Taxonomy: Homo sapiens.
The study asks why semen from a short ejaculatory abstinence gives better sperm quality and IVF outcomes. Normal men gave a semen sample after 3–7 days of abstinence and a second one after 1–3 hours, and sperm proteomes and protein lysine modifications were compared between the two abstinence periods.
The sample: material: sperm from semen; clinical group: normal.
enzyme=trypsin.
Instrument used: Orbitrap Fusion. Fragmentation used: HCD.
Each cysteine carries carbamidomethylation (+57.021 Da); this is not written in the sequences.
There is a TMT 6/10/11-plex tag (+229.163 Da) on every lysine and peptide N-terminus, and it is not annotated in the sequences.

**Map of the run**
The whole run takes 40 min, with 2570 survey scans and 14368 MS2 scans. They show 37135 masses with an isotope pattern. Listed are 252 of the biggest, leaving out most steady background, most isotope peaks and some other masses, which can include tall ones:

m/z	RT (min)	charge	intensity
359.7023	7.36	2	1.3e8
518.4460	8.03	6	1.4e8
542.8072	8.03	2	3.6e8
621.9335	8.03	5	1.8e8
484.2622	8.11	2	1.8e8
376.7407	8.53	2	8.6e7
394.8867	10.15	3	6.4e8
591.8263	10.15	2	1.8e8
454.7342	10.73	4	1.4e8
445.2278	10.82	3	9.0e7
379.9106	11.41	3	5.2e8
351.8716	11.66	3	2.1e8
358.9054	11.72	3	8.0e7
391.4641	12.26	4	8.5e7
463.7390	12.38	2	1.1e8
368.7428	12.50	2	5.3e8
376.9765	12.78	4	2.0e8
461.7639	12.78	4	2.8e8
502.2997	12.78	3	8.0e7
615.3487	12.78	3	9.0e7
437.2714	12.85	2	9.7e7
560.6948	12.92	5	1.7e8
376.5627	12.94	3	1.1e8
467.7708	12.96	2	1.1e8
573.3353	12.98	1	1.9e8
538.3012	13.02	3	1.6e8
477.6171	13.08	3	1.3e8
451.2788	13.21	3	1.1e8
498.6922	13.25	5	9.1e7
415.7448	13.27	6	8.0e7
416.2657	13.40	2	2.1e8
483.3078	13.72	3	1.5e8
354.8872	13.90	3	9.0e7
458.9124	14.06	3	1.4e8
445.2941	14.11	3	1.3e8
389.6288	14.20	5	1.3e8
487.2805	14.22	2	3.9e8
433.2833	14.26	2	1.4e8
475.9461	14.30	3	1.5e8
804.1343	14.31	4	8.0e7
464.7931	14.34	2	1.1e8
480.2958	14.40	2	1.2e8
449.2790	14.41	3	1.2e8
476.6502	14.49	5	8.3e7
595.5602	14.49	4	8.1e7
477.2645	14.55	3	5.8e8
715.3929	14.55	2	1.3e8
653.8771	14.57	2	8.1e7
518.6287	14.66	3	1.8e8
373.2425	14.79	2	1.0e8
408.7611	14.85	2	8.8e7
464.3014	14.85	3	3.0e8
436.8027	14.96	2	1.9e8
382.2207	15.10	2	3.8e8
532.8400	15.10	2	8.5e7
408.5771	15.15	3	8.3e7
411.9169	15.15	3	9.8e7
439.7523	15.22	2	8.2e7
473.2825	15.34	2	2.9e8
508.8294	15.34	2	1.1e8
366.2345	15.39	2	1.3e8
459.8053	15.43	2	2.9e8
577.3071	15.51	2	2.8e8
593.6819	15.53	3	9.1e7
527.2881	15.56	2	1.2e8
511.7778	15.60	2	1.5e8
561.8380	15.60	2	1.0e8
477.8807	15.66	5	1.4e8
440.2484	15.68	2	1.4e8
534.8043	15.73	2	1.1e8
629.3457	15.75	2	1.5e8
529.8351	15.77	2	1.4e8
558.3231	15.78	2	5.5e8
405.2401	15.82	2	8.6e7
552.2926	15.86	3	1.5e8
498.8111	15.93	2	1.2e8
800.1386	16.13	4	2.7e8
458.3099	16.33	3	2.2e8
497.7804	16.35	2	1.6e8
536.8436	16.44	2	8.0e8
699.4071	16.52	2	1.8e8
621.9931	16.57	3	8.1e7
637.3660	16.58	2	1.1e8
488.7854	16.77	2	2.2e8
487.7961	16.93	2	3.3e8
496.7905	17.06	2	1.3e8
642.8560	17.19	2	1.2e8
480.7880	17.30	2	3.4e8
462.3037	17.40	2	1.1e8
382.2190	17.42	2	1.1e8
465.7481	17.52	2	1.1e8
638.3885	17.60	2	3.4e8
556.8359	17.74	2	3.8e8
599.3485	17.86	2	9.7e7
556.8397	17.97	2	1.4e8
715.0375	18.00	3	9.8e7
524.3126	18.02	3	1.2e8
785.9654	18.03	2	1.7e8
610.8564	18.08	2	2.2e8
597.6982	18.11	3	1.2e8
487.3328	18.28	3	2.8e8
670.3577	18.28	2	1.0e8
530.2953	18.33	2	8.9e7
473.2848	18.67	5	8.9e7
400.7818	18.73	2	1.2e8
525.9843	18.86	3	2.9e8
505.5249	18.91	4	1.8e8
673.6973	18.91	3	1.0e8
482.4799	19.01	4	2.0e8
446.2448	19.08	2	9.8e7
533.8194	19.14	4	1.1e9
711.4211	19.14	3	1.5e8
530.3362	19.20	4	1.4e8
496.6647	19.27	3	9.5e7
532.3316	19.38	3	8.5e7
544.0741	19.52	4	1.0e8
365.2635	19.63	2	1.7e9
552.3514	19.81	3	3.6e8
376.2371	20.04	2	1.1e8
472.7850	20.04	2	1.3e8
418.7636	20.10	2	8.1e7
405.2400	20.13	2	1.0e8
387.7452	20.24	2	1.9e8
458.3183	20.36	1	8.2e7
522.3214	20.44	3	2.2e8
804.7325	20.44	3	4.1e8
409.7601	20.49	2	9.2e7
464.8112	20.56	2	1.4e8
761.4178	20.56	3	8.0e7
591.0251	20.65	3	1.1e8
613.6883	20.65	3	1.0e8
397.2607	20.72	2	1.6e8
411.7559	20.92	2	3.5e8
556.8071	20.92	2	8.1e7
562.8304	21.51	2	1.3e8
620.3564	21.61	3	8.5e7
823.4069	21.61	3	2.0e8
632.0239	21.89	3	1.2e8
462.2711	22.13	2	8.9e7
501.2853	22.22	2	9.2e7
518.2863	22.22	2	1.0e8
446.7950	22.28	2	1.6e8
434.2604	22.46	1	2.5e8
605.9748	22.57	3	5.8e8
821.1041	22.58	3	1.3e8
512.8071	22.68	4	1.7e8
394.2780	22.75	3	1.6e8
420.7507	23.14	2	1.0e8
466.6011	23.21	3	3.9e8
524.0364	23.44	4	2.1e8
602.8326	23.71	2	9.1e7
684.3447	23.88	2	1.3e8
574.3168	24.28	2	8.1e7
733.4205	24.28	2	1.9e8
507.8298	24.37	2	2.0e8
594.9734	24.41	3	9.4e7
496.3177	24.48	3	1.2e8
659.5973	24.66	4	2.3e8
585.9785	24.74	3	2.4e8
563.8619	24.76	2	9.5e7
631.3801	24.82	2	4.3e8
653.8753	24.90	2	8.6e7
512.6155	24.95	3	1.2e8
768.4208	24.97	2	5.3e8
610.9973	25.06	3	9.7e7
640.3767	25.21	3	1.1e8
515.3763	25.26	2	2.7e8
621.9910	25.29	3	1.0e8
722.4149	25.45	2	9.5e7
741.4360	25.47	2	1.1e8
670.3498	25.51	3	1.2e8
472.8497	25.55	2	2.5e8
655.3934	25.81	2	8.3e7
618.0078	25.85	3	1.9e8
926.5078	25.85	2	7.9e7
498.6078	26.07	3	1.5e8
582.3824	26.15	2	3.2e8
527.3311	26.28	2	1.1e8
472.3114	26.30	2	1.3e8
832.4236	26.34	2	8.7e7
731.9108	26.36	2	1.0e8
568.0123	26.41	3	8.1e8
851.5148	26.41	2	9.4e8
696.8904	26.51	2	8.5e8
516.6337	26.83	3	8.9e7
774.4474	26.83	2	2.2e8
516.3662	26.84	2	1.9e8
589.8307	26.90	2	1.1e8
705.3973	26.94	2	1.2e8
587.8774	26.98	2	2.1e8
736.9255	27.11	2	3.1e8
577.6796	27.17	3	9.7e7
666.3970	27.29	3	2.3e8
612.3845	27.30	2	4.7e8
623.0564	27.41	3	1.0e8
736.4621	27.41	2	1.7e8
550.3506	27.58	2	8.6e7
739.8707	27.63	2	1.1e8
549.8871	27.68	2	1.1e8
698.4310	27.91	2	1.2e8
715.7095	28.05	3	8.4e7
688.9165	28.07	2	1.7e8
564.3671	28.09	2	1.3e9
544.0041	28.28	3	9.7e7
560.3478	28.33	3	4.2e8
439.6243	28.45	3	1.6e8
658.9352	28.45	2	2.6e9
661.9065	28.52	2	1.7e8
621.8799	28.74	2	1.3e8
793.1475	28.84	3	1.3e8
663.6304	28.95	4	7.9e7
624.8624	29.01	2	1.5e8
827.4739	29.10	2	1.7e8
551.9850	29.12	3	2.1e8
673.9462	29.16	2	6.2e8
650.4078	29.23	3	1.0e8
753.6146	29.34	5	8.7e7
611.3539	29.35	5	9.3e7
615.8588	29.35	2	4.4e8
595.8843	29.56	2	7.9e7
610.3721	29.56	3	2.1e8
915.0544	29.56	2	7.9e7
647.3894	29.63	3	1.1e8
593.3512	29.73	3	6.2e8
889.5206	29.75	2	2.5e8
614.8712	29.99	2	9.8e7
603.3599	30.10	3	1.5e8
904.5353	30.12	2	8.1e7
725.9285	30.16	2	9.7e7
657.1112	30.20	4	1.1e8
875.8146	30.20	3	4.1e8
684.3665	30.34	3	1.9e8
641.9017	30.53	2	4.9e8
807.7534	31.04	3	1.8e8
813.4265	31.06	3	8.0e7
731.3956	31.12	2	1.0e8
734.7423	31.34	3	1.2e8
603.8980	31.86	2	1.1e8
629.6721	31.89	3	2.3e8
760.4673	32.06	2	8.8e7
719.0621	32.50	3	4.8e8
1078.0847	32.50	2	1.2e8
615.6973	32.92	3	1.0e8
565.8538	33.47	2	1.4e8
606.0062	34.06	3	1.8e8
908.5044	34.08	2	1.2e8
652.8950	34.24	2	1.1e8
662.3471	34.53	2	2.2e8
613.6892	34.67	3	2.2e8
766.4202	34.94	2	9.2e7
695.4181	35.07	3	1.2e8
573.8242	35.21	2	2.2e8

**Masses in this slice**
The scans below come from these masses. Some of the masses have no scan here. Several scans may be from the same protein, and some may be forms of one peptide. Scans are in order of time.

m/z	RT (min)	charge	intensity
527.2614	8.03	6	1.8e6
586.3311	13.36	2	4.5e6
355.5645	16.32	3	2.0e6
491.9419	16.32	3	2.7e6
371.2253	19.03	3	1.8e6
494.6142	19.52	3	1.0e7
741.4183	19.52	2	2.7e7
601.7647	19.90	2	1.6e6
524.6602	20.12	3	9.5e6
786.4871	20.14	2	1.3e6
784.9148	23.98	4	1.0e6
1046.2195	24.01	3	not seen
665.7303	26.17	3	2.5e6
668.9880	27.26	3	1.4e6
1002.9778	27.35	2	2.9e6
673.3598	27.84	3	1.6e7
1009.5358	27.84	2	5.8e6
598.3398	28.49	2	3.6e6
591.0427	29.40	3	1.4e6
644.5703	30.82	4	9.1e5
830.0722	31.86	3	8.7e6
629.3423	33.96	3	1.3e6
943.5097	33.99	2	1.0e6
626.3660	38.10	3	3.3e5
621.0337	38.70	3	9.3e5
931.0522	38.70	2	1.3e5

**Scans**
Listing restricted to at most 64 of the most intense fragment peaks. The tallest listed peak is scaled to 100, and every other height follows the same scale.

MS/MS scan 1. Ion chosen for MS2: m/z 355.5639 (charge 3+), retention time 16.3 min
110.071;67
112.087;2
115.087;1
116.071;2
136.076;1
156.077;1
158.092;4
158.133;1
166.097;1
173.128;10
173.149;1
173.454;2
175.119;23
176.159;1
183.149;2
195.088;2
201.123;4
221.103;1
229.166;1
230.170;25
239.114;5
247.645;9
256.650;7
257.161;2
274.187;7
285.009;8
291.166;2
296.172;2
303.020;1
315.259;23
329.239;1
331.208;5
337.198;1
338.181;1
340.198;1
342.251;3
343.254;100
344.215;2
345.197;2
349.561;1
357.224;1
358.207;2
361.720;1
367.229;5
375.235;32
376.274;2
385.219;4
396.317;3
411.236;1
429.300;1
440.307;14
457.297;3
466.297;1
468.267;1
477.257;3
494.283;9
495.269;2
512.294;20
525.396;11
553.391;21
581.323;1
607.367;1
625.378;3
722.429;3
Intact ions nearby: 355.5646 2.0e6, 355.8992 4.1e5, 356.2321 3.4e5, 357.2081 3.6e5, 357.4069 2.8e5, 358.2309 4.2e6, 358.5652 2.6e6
Fragment matches: b1 343.254, imm H 110.071, y3 375.235, cleaved tag 230.170, y1 175.119, a1 315.259, b3 553.391, y4 512.294, b2 440.307, a3 525.396, internal TV-CO 173.128, y4-H2O 494.283, y4-H2O(2+) 247.645, y4(2+) 256.650, y2 274.187, internal HT 239.114, y1-NH3 158.092, internal TV 201.123, y5 625.378, y6 722.429, y3-NH3 358.207, y2-NH3 257.161, y4-NH3 495.269, imm R-NH3 112.087, parent-H2O(3+) 349.561, y3-H2O 357.224, y5-H2O 607.367, internal HTV 338.181, internal HT-H2O 221.103, y6(2+) 361.720
Best candidate: IPLHTVR (confidence 99%)

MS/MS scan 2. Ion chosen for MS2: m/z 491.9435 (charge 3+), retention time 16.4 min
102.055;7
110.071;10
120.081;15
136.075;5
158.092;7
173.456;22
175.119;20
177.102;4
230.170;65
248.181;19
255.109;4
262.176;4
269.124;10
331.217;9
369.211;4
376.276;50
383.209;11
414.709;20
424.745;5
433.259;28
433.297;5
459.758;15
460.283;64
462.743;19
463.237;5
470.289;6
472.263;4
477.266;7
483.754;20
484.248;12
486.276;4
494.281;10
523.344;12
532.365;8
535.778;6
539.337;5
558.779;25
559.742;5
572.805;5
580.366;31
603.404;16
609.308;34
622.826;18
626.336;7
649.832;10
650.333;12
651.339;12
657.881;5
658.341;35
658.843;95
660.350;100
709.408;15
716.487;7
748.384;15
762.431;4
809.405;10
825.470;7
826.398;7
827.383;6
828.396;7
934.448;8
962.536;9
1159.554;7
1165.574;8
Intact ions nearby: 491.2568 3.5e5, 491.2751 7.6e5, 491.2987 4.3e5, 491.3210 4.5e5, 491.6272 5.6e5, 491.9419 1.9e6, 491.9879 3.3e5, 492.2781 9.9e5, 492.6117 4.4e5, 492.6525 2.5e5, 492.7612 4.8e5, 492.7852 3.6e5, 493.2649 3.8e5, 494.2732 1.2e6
Fragment matches: cleaved tag 230.170, y1 376.276, b3 609.308, y3 580.366, y5(2+) 433.259, y4 709.408, imm F 120.081, b4-NH3 748.384, y2 523.344, b4(2+) 383.209, b2 494.281, b1 331.217, b6-NH3 934.448, imm E 102.055, imm Y 136.075, y5-NH3(2+) 424.745, y2(2+) 262.176
Best candidate: TYDREGFK (confidence 99%)

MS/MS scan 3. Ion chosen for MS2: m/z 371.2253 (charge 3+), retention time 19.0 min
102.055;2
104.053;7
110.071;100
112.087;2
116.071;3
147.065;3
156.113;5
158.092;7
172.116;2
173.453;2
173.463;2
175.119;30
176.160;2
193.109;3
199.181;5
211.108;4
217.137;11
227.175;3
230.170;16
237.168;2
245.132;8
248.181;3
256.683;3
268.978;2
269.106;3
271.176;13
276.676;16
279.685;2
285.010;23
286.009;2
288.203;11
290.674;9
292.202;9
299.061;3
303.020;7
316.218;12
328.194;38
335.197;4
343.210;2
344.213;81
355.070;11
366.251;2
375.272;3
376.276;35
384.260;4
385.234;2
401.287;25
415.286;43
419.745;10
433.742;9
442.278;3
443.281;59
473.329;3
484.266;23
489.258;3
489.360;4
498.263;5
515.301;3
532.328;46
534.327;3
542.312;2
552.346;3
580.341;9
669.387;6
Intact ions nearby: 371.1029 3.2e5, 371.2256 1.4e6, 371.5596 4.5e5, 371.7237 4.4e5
Fragment matches: imm H 110.071, b1 344.213, b2 443.281, y4 532.328, a2 415.286, y1 175.119, y3 401.287, cleaved tag 230.170, y2-NH3 271.176, a1 316.218, internal ML-CO 217.137, y2 288.203, b3 580.341, b3(2+) 290.674, internal ML 245.132, imm M 104.053, y1-NH3 158.092, y5 669.387, internal LL-CO 199.181, y3-NH3 384.260, y5(2+) 335.197, a3 552.346, internal LL 227.175, internal HM 269.106, y4-NH3 515.301, imm R-NH3 112.087
Best candidate: NVHMLLR (confidence 99%)

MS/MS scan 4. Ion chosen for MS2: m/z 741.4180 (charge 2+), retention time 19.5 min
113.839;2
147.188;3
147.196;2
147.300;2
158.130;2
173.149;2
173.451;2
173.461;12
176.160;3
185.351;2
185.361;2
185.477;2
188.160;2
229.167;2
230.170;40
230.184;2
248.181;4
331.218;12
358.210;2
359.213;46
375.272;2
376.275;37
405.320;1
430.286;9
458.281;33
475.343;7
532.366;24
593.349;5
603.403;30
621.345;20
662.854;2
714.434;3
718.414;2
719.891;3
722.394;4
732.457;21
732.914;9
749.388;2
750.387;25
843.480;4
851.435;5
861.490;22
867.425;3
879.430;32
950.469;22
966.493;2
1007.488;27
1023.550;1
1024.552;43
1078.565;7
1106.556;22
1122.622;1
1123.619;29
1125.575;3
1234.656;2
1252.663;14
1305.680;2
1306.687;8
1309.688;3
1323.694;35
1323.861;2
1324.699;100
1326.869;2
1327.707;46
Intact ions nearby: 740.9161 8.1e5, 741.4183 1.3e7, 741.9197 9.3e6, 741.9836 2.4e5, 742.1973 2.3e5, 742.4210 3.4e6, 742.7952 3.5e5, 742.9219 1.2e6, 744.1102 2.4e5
Fragment matches: b1 359.213, y7 1024.552, cleaved tag 230.170, y1 376.275, b2 458.281, b5 879.430, y4 603.403, y8 1123.619, b7 1007.488, b4 750.387, y3 532.366, b6 950.469, y6 861.490, b8 1106.556, b3 621.345, a1 331.218, a2 430.286, a8 1078.565, y2 475.343, a5 851.435, a3 593.349, a4 722.394, y6-H2O 843.480, y5-H2O 714.434, y5-NH3(2+) 358.210
Best candidate: EVYEEAGVK (confidence 99%)

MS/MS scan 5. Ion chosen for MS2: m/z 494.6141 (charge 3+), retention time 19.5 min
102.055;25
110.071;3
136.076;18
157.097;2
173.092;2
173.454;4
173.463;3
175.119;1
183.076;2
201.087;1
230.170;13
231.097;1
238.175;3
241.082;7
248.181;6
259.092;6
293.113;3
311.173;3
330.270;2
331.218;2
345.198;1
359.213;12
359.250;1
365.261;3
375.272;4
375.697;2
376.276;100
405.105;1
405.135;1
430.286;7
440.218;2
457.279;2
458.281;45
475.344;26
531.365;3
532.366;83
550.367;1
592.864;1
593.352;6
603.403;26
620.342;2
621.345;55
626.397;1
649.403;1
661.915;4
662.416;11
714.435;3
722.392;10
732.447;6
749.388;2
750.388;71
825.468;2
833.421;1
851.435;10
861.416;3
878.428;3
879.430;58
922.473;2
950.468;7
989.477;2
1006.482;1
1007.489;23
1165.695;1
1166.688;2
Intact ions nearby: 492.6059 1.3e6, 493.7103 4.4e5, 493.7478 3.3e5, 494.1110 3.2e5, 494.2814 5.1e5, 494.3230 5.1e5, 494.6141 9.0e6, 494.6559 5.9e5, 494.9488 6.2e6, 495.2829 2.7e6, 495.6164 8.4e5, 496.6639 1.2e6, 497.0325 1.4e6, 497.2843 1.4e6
Same neutral mass as scan 4, in a different charge state and at about the same time. The peaks in common include scan 4's b4, b5, b6, b7, y1, y2, y3 and y4.
Fragment matches: y1 376.276, y3 532.366, b4 750.388, b5 879.430, b3 621.345, b2 458.281, y4 603.403, y2 475.344, imm E 102.055, b7 1007.489, imm Y 136.076, cleaved tag 230.170, b1 359.213, a5 851.435, a4 722.392, b6 950.468, internal EE-H2O 241.082, a2 430.286, y5 732.447, a3 593.352, internal EE 259.092, b5-H2O 861.416, y2(2+) 238.175, internal YE 293.113, y5-H2O 714.435, b7-H2O 989.477, a1 331.218, internal GV 157.097, internal EA-CO 173.092, internal EA-H2O 183.076, a6 922.473, internal EA 201.087, internal EE-CO 231.097, y1-NH3 359.250
Best candidate: EVYEEAGVK (confidence 99%)

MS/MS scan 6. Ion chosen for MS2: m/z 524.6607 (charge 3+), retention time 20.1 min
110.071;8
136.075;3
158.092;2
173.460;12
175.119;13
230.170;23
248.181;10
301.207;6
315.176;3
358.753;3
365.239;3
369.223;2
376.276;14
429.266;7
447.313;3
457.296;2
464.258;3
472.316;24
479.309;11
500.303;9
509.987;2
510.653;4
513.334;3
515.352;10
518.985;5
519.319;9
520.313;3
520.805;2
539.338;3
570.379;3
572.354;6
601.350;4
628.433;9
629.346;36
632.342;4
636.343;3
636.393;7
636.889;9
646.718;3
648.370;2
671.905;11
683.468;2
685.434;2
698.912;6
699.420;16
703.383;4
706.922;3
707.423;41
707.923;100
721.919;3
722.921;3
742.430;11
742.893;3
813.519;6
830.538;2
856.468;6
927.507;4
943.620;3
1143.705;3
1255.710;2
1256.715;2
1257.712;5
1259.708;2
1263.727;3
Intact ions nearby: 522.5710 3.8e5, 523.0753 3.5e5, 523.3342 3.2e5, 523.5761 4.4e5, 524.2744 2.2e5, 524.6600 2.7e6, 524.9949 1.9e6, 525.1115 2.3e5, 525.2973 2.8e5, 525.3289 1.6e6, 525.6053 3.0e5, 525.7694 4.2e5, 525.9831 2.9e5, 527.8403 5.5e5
Fragment matches: b4 629.346, y6(2+) 472.316, cleaved tag 230.170, y1 175.119, b5 742.430, y2-NH3 515.352, parent-NH3(3+) 13C 519.319, b3 500.303, y3-NH3 628.433, b2 429.266, y8(2+) 572.354, b1 301.207, b6 856.468, y5-NH3 813.519, parent-NH3(3+) 518.985, b7 927.507, a4 601.350, y8 1143.705, y4(2+) 358.753, y6 943.620, y5 830.538, y1-NH3 158.092
Best candidate: AQAELNALKR (confidence 99%)

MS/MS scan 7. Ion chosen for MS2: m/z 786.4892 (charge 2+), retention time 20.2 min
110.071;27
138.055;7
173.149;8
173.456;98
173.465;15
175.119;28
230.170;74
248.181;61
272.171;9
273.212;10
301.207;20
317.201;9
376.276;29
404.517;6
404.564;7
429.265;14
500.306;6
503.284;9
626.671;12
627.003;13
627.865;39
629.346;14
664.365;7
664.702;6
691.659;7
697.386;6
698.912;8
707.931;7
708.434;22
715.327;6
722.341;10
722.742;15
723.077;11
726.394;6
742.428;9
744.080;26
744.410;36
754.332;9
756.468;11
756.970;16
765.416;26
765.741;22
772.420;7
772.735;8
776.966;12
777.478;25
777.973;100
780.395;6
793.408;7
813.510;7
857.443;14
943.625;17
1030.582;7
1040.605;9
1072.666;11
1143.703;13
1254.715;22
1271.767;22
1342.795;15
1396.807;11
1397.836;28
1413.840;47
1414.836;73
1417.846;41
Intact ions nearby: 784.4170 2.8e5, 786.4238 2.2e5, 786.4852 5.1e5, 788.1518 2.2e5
Same neutral mass as scan 6, in a different charge state and at about the same time. Recurring here: that scan's b1, b2, b3, b4, b5, y1, y6 and y8.
Fragment matches: parent-NH3(2+) 777.973, cleaved tag 230.170, y1 175.119, parent-H2O(2+) 777.478, y9 1271.767, b1 301.207, y6 943.625, b2 429.265, b4 629.346, y8 1143.703, y7 1072.666, a1 273.212, b5 742.428, y5-NH3 813.510, b3 500.306
Best candidate: AQAELNALKR (confidence 99%)

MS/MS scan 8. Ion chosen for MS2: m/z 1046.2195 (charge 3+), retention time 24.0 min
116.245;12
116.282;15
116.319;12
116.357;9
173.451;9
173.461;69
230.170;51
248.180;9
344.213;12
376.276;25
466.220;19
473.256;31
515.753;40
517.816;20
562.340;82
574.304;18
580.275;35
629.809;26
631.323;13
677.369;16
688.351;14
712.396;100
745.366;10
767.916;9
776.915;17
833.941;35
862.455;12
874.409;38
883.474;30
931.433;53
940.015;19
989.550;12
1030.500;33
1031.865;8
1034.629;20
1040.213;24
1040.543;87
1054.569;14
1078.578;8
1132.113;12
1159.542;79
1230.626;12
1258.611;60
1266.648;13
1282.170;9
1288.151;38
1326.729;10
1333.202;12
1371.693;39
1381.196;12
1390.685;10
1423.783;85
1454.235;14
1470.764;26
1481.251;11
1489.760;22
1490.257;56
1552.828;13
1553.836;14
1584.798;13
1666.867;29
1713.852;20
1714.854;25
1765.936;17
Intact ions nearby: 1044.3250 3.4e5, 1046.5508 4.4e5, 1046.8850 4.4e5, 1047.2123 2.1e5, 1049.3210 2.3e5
Fragment matches: y8(2+) 712.396, parent-NH3(3+) 1040.543, y8 1423.783, y3 562.340, b10 1159.542, b11 1258.611, b8 931.433, cleaved tag 230.170, b12 1371.693, b20(2+) 1288.151, b7 874.409, y10(2+) 833.941, b9 1030.500, b2 473.256, y11(2+) 883.474, y10 1666.867, b13 1470.764, y1 376.276, b15 13C 1714.854, parent-H2O(3+) 1040.213, b15 1713.852, y5 1034.629, y5(2+) 517.816, y12(2+) 940.015, b3 574.304, y9(2+) 776.915, y11 1765.936, y4 677.369, y9 13C 1553.836, b5 688.351, y9 1552.828, b4 631.323, b14 1584.798, b1 344.213, internal PYEKD 862.455, y13(2+) 989.550, y16(2+) 1132.113, b19(2+) 1230.626, b6 745.366, y7 1326.729, y20(2+) 1282.170, y9-H2O(2+) 767.916
Best candidate: NETGGGEGVEVLVNEPYEKDGEK (confidence 99%)

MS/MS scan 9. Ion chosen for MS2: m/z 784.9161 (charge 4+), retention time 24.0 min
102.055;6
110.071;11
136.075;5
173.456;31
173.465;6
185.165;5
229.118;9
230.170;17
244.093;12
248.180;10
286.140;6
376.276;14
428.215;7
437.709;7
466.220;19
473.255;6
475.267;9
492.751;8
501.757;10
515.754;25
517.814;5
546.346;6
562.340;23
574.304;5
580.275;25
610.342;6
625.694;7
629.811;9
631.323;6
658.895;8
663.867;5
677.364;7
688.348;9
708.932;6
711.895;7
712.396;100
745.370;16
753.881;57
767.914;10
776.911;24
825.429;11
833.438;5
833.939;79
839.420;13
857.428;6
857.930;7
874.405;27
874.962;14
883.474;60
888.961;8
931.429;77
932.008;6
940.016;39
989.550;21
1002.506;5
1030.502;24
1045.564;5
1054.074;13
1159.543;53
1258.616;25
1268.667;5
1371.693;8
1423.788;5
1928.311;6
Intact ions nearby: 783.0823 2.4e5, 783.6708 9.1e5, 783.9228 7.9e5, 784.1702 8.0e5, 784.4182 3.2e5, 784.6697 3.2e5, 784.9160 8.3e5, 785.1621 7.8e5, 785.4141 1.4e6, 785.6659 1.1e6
The same neutral mass as scan 8, in a different charge state and at about the same time. The peaks in common include scan 8's y5(2+), y8, y8(2+), y9(2+), y10(2+), y11(2+), y12(2+) and y13(2+).
Fragment matches: y8(2+) 712.396, y10(2+) 833.939, b8 931.429, y11(2+) 883.474, b10 1159.543, y12(2+) 940.016, b7 874.405, b11 1258.616, b9 1030.502, y9(2+) 776.911, y3 562.340, y13(2+) 989.550, cleaved tag 230.170, b6 745.370, y1 376.276, y11-NH3(2+) 874.962, y14(2+) 1054.074, internal NE 244.093, y10-NH3(2+) 825.429, y9-H2O(2+) 767.914, b5 688.348, y8(3+) 475.267, internal VE 229.118, b12 1371.693, y4 677.364, imm E 102.055, b4 631.323, internal EGV 286.140, b2 473.255, y14-NH3(2+) 1045.564, y5(2+) 517.814, y7(2+) 663.867, b3 574.304, y8 1423.788, imm Y 136.075, a9 1002.506
Best candidate: NETGGGEGVEVLVNEPYEKDGEK (confidence 99%)

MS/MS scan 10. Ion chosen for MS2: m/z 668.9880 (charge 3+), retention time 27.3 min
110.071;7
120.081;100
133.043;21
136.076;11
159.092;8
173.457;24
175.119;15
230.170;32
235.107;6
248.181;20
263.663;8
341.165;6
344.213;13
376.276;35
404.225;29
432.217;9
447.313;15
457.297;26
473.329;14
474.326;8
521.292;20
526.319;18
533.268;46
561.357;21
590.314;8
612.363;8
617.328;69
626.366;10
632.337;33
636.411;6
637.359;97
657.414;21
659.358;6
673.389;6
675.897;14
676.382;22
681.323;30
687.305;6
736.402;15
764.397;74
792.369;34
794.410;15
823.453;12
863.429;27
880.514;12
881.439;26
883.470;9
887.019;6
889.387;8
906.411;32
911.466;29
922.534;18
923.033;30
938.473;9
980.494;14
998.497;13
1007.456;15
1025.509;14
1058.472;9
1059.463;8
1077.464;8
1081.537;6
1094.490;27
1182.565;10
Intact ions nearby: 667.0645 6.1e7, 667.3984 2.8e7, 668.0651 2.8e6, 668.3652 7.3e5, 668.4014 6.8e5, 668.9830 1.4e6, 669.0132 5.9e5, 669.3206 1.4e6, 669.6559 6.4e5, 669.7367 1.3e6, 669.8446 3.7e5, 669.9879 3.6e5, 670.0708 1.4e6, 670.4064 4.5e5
Fragment matches: imm F 120.081, b4 764.397, b3 617.328, y5 533.268, y7 792.369, y6 632.337, cleaved tag 230.170, y8 906.411, b5 911.466, y4 404.225, y10 1094.490, b2 457.297, imm C(cam) 133.043, y1 175.119, y9 1007.456, a4 736.402, b6-H2O 980.494, b6 998.497, b1 344.213, a5 883.470, y10-NH3 1077.464, y8-NH3 889.387, b7-H2O 1081.537, internal FS 235.107
Best candidate: NICFFSTNCVEGTAR (confidence 99%)

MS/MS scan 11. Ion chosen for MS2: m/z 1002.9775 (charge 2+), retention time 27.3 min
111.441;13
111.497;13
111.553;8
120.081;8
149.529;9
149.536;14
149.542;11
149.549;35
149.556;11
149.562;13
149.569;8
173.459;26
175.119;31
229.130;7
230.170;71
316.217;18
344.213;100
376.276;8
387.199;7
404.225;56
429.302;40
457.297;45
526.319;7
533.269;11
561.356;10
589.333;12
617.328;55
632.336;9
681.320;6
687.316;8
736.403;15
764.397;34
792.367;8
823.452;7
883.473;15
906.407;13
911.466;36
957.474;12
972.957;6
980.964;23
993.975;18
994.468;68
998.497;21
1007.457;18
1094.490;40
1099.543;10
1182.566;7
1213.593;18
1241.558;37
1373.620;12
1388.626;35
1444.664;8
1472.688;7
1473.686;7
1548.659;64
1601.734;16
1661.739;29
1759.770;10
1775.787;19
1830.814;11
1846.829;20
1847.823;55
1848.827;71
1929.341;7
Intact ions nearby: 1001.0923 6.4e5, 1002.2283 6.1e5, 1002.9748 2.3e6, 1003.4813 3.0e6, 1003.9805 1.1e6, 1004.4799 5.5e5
The same neutral mass as scan 10, in a different charge state and at about the same time. The peaks in common include scan 10's y1, y4, y5, y6, y7, y8, y9 and y10.
Fragment matches: b1 344.213, cleaved tag 230.170, parent-NH3(2+) 994.468, y13 1548.659, y4 404.225, b3 617.328, b2 457.297, y10 1094.490, a2 429.302, y11 1241.558, b5 911.466, y12 1388.626, b4 764.397, y1 175.119, y14 1661.739, b6 998.497, a1 316.217, y9 1007.457, parent-H2O(2+) 993.975, b8 1213.593, b11 1601.734, a4 736.403, a5 883.473, y8 906.407, b9 1373.620, a3 589.333, y5 533.269, b7 1099.543, y6 632.336, imm F 120.081, y7 792.367, b10 13C 1473.686, b10 1472.688, y4-NH3 387.199, y2-NH3 229.130
Best candidate: NICFFSTNCVEGTAR (confidence 99%)

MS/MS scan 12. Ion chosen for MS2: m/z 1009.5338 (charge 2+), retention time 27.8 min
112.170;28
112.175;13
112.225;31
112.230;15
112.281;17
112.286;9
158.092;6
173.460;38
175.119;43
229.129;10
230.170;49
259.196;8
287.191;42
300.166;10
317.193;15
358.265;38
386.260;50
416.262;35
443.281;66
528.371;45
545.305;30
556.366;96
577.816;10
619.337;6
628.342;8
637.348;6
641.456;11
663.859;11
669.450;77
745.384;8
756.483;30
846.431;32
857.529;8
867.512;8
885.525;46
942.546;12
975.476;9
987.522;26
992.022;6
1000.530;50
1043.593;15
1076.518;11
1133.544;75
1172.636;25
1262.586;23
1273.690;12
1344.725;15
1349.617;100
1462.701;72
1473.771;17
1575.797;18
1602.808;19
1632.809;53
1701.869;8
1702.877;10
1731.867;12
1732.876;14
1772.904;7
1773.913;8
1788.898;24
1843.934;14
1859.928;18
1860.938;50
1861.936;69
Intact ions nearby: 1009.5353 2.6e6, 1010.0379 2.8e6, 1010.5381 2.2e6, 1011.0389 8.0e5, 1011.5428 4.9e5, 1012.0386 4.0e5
Fragment matches: y13 1349.617, b4 556.366, b5 669.450, y11 1133.544, y14 1462.701, b3 443.281, y16 1632.809, b2 386.260, parent-H2O(2+) 1000.530, cleaved tag 230.170, b7 885.525, a4 528.371, y1 175.119, b1 287.191, a2 358.265, y4 416.262, y8 846.431, b6 756.483, y5 545.305, b10 1172.636, y12 1262.586, b14 1602.808, y15 1575.797, b13 1473.771, b12 1344.725, b9 1043.593, y3 317.193, b17 1843.934, y17 13C 1732.876, b8 942.546, b11 1273.690, y17 1731.867, y10 1076.518, a5 641.456, b15 13C 1702.877, y3-NH3 300.166, y2-NH3 229.129, y9 975.476, b16 13C 1773.913, y7 745.384, a7 857.529, b15 1701.869, b7-H2O 867.512, a1 259.196, b16 1772.904, y1-NH3 158.092
Best candidate: GVGIISEGTETAEEVAAR (confidence 99%)

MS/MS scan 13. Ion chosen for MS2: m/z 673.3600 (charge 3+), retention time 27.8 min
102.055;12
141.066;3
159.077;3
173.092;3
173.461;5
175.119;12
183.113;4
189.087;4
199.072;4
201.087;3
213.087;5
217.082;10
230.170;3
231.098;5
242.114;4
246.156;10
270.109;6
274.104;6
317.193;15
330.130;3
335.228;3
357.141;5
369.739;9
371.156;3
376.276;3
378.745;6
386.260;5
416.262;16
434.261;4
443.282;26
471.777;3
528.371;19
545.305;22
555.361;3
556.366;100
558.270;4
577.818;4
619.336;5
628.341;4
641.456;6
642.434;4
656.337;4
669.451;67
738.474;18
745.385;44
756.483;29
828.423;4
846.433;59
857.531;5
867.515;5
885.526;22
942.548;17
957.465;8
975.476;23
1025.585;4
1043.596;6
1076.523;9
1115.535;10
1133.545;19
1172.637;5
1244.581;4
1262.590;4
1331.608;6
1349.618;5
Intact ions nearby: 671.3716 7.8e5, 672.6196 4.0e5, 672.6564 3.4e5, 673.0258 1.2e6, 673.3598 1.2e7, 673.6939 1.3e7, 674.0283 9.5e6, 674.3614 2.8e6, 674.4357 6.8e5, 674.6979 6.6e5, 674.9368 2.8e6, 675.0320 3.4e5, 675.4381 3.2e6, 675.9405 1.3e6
The same neutral mass as scan 12, at another charge and at about the same time. Shared peaks include scan 12's y5, y7, y8, y9, y10, y11, y12 and y13.
Fragment matches: b4 556.366, b5 669.451, y8 846.433, y7 745.385, b6 756.483, b3 443.282, y9 975.476, y5 545.305, b7 885.526, y11 1133.545, a4 528.371, b6-H2O 738.474, b8 942.548, y4 416.262, y3 317.193, y1 175.119, imm E 102.055, y11-H2O 1115.535, y2 246.156, internal SE 217.082, y10 1076.523, y9-H2O 957.465, y13-H2O 1331.608, a5 641.456, internal SEG 274.104, b9 1043.596, b7-H2O 867.515, y13 1349.618, b2 386.260, internal TE-H2O 213.087, a7 857.531, b10 1172.637, internal TE 231.098, b9-H2O 1025.585, internal SE-CO 189.087, y8-H2O 828.423, y12-H2O 1244.581, internal SE-H2O 199.072, y6-H2O 656.337, y11-H2O(2+) 558.270, y12 1262.590, cleaved tag 230.170, internal GT 159.077, internal TA 173.092, internal AE 201.087, internal GT-H2O 141.066, internal AEE 330.130
Best candidate: GVGIISEGTETAEEVAAR (confidence 99%)

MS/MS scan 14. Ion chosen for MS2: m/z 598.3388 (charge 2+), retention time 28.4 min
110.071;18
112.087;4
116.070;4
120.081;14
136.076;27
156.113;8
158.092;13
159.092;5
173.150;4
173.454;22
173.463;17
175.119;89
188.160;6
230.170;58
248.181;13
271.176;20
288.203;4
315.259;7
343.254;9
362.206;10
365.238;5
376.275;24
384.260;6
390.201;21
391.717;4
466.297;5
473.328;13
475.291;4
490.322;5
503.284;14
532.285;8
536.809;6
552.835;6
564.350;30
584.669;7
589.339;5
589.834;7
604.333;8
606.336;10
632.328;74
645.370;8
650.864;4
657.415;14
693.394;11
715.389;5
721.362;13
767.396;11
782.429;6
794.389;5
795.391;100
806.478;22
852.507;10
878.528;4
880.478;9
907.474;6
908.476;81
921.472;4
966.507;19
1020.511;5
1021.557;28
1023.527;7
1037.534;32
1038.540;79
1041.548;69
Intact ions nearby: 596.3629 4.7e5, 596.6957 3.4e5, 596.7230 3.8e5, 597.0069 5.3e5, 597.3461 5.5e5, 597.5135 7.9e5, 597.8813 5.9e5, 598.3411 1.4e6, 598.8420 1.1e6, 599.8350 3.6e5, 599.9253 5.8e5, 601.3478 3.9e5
Fragment matches: b4 795.391, y1 175.119, b5 908.476, b3 632.328, cleaved tag 230.170, y4 564.350, b6 1021.557, imm Y 136.076, y6 806.478, b1 390.201, y2-NH3 271.176, b2 503.284, y1-NH3 158.092, y5 693.394, a4 767.396, a1 362.206, a5 880.478, a3 604.333, y3-NH3 384.260, parent-H2O(2+) 589.339, imm R-NH3 112.087, a2 475.291, y2 288.203
Best candidate: CLEYLLR (confidence 99%)

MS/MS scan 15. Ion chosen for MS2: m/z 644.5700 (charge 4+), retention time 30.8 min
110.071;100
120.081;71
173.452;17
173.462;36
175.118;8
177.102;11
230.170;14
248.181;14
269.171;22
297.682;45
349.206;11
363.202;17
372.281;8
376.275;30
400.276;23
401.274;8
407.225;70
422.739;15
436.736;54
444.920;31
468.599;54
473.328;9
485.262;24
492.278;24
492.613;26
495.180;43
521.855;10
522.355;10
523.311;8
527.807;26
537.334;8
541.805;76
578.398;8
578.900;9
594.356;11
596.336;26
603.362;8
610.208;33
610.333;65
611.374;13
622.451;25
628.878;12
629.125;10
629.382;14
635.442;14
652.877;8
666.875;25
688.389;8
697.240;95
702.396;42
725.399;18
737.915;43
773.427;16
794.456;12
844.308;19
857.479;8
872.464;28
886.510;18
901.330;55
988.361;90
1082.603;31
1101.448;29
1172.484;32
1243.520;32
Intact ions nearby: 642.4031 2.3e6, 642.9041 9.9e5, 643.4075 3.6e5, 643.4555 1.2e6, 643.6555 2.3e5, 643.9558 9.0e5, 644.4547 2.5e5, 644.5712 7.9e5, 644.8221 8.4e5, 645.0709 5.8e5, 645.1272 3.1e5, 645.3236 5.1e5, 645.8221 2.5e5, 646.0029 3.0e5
Fragment matches: imm H 110.071, y5 697.240, y8 988.361, b8(2+) 541.805, imm F 120.081, b9(3+) 407.225, b9(2+) 610.333, y7 901.330, b6(2+) 436.736, b11(3+) 468.599, b4(2+) 297.682, y3 495.180, b12(2+) 737.915, b11(2+) 702.396, y4 610.208, y10 1172.484, y11 1243.520, b10(3+) 444.920, b8 1082.603, y9 1101.448, b6 872.464, b12(3+) 13C 492.613, b10(2+) 666.875, b7(2+) 485.262, b12(3+) 492.278, b2 400.276, b3(2+) 269.171, y6 844.308, b5 725.399, b5(2+) 363.202, cleaved tag 230.170, b13(2+) 794.456, b4 594.356, b15-H2O(2+) 857.479, internal PLHLAA 603.362, b3 537.334, y1 175.118, a2 372.281
Best candidate: GIHGMFPLHLAALSGFSDCCR (confidence 99%)

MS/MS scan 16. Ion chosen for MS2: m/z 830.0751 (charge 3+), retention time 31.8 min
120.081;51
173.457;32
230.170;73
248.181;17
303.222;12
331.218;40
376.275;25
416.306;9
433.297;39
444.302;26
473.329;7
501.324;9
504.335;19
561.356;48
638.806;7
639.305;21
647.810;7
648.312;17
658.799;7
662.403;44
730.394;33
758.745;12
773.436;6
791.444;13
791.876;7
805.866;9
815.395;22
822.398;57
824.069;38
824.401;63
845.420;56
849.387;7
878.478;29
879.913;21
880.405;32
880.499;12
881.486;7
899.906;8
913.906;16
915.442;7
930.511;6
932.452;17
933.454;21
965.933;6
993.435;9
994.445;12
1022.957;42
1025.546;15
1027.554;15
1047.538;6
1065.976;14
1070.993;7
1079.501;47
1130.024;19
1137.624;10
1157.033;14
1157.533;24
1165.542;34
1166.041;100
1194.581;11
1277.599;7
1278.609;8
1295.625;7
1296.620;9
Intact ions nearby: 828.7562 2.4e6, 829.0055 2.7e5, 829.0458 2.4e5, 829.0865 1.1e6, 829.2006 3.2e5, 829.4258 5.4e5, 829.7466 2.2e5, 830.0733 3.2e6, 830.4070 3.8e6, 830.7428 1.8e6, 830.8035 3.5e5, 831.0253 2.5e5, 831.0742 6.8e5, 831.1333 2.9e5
Fragment matches: -
Best candidate: no peptide assigned

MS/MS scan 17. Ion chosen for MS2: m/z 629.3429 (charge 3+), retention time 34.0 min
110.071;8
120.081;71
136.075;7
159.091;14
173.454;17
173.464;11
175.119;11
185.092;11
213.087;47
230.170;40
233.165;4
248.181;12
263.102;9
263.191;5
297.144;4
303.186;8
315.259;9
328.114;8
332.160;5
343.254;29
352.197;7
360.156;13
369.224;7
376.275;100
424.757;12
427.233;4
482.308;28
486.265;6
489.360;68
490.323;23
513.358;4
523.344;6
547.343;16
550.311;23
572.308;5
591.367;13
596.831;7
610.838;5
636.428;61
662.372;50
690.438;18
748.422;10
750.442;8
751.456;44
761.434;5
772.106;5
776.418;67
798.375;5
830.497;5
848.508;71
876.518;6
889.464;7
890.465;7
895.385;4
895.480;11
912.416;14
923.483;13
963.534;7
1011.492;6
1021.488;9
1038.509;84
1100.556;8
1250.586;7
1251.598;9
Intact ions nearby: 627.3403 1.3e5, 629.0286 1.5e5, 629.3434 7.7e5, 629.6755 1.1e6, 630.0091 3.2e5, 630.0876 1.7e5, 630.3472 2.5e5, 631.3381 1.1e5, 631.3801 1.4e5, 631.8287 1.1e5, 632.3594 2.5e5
Fragment matches: y1 376.275, b7 1038.509, y5 848.508, imm F 120.081, y2 489.360, b5 776.418, y3 636.428, b4 662.372, internal DP 213.087, y4 751.456, cleaved tag 230.170, b1 343.254, b2 490.323, b3 547.343, internal FDP 360.156, b6 923.483, y5(2+) 424.757, internal DP-CO 185.092, a5 748.422, a1 315.259, internal FD 263.102, b9 13C 1251.598, b7-NH3 1021.488, internal DPD 328.114, b9 1250.586, y6 963.534, y5-H2O 830.497
Best candidate: IFGDNFDPDFIK (confidence 99%)

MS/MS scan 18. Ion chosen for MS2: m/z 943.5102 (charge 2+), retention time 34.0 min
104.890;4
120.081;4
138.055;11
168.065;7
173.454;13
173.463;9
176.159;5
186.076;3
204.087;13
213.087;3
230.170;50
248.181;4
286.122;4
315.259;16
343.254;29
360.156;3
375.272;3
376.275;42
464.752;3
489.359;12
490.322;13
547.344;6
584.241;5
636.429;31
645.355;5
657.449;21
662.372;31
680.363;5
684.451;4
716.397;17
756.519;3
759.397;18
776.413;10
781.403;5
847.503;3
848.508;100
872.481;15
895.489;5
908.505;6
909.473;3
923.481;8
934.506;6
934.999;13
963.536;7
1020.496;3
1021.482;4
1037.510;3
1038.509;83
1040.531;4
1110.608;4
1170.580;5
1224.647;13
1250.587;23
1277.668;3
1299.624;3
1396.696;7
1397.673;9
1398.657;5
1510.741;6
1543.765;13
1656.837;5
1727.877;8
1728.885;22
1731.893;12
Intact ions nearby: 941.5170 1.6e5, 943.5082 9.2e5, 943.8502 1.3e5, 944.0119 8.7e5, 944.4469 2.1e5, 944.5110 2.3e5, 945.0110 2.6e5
Same neutral mass as scan 17, at another charge and at about the same time. Shared peaks include scan 17's b6, b7, b9, y1, y2, y3, y5 and y6.
Fragment matches: y5 848.508, b7 1038.509, cleaved tag 230.170, y1 376.275, y3 636.429, b4 662.372, b1 343.254, b9 1250.587, a1 315.259, b2 490.322, y8 1224.647, y11 1543.765, parent-NH3(2+) 934.999, y2 489.359, b5 776.413, b6 923.481, y10 1396.696, y6 963.536, parent-H2O(2+) 934.506, b3 547.344, b11 1510.741, a6 895.489, imm F 120.081, y7 1110.608, b7-NH3 1021.482, internal DP 213.087, b7-H2O 1020.496, internal FDP 360.156
Best candidate: IFGDNFDPDFIK (confidence 99%)

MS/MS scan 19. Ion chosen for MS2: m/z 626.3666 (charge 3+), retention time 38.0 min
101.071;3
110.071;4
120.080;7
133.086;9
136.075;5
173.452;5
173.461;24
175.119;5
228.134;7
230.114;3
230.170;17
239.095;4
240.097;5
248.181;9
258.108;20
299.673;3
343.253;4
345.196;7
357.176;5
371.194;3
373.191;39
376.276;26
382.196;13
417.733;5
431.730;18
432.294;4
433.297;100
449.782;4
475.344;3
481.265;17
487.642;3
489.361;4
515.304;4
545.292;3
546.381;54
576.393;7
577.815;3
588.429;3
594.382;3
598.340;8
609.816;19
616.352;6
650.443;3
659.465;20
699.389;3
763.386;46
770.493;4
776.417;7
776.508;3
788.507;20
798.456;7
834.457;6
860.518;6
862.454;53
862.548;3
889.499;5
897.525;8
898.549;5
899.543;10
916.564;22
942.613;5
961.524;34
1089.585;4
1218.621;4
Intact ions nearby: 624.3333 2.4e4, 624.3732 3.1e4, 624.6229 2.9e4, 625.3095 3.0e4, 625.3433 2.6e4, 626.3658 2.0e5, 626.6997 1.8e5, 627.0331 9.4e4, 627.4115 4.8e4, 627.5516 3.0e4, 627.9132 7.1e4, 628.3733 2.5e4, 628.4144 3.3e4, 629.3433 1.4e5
Fragment matches: y2 433.297, y3 546.381, b6 862.454, b5 763.386, b7 961.524, y1 376.276, y6 916.564, internal QE 258.108, y5 788.507, y4 659.465, cleaved tag 230.170, y6-NH3 899.543, b4-H2O 598.340, b7-CH4SO 897.525, b1 345.196, internal VQ 228.134, b6-CH4SO 798.456, a6 834.457, b4 616.352, internal QE-H2O 240.097, y6-H2O 898.549, internal VQE 357.176, y5-H2O 770.493, b8 1089.585, b3 515.304, b9 1218.621, y6-H2O(2+) 449.782, internal QEL 371.194, internal QE-CO 230.114, b5-CH4SO 699.389, imm Q 101.071
Best candidate: N(+0.98)GLTM(+15.99)VVQELLGK (confidence 99%)

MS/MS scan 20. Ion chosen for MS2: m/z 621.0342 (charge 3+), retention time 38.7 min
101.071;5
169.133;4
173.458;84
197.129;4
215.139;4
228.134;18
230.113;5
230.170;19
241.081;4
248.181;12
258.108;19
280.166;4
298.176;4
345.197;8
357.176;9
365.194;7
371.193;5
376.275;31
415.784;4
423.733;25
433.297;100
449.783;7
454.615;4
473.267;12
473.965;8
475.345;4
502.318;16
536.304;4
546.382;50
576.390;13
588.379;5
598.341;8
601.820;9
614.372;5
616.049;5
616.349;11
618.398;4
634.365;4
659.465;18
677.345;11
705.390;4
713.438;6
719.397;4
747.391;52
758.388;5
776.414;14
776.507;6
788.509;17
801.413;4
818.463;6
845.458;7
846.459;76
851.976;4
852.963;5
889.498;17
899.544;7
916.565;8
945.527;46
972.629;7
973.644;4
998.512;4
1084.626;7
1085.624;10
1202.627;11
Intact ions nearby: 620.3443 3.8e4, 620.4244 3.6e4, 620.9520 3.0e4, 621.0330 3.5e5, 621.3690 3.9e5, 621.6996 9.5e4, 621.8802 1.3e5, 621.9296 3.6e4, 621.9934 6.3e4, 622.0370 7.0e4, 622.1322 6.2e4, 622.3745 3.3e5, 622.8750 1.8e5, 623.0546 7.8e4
Relative to scan 19, the neutral mass is about 16.00 Da lighter. Recurring here: scan 19's b1, b4, y1, y2, y3, y4, y5 and y6. Moved by the same mass: scan 19's b5 to 747.391, b6 to 846.459, b7 to 945.527, b9 to 1202.627.
Fragment matches: y2 433.297, b6 846.459, b5 747.391, y3 546.382, b7 945.527, y1 376.275, internal QE 258.108, cleaved tag 230.170, internal VQ 228.134, y4 659.465, y5 788.509, b4 616.349, b9 1202.627, internal VQE 357.176, y6 916.565, b4-H2O 598.341, b1 345.197, y6-H2O(2+) 449.783, y6-NH3 899.544, a6 818.463, y9-H2O(2+) 614.372, internal QE-CO 230.113, imm Q 101.071, internal QEL 371.193, internal LT 215.139, internal LT-H2O 197.129, a5 719.397
Best candidate: N(+0.98)GLTMVVQELLGK (confidence 99%)

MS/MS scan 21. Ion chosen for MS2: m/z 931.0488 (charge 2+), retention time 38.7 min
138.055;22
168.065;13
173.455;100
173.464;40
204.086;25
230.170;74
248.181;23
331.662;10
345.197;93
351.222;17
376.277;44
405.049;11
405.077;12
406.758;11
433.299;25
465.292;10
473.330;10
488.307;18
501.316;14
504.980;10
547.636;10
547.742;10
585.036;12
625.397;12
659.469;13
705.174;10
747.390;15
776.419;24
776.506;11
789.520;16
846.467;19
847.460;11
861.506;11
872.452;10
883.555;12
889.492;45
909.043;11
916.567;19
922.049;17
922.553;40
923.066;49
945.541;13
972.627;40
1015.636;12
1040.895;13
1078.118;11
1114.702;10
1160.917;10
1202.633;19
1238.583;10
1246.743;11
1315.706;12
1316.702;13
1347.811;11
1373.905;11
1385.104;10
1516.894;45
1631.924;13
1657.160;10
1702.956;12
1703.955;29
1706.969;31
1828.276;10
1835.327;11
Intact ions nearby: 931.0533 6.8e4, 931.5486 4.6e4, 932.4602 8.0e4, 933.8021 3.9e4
The same neutral mass as scan 20, in a different charge state and at about the same time. Shared peaks include that scan's b5, b6, b7, b9, y1, y2, y4 and y6.
Fragment matches: b1 345.197, cleaved tag 230.170, y12 1516.894, y1 376.277, y2 433.299, b9 1202.633, y6 916.567, b6 846.467, parent-H2O(2+) 922.049, b5 747.390, y4 659.469, b7 945.541, b10 13C 1316.702, y7 1015.636, b10 1315.706, y8 1114.702
Best candidate: N(+0.98)GLTMVVQELLGK (confidence 99%)

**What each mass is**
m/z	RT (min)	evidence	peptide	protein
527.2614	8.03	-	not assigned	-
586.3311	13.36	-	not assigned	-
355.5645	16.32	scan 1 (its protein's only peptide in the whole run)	IPLHTVR	MRE11 (or a close relative) (rests on one peptide)
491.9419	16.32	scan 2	TYDREGFK	NUDT4 (or a close relative)
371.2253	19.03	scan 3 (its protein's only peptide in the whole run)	NVHMLLR	TRAPPC10 (rests on one peptide)
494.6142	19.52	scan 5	EVYEEAGVK	NUDT4 (or a close relative)
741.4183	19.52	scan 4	EVYEEAGVK	NUDT4 (or a close relative)
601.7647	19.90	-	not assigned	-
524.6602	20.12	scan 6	AQAELNALKR	TSG101
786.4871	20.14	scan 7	AQAELNALKR	TSG101
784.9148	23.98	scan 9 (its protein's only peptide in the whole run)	NETGGGEGVEVLVNEPYEKDGEK	PITPNA (rests on one peptide)
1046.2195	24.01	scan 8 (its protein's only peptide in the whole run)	NETGGGEGVEVLVNEPYEKDGEK	PITPNA (rests on one peptide)
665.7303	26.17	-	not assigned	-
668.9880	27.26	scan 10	NICFFSTNCVEGTAR	ATP1A4 (or a close relative)
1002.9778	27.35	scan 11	NICFFSTNCVEGTAR	ATP1A4 (or a close relative)
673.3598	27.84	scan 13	GVGIISEGTETAEEVAAR	ATP1A4
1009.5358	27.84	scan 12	GVGIISEGTETAEEVAAR	ATP1A4
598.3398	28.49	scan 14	CLEYLLR	ANKRD28
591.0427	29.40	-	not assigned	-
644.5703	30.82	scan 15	GIHGMFPLHLAALSGFSDCCR	ANKRD28
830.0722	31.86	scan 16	not assigned	-
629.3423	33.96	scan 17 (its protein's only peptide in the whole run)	IFGDNFDPDFIK	SGK3 (rests on one peptide)
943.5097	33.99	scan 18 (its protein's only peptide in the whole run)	IFGDNFDPDFIK	SGK3 (rests on one peptide)
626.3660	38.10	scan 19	N(+0.98)GLTM(+15.99)VVQELLGK	ANKRD28
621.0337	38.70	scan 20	N(+0.98)GLTMVVQELLGK	ANKRD28
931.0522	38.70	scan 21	N(+0.98)GLTMVVQELLGK	ANKRD28

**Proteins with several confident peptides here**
- Scans 2, 4 and 5: 2 peptides of Diphosphoinositol polyphosphate phosphohydrolase 2 (NUDT4, Q9NZJ9). These scans cover residues 11-18 and 66-74 of its 180 residues. Each could also come from a close relative.
- Scans 10, 11, 12 and 13: 2 peptides of Sodium/potassium-transporting ATPase subunit alpha-4 (ATP1A4, Q13733). These scans cover residues 249-263 and 636-653 of its 1029 residues. 1 of the peptides could also come from a close relative.
- Scans 14, 15, 19, 20 and 21: 3 peptides of Serine/threonine-protein phosphatase 6 regulatory ankyrin repeat subunit A (ANKRD28, O15084). These scans cover residues 369-389, 487-493 and 936-948 of its 1053 residues.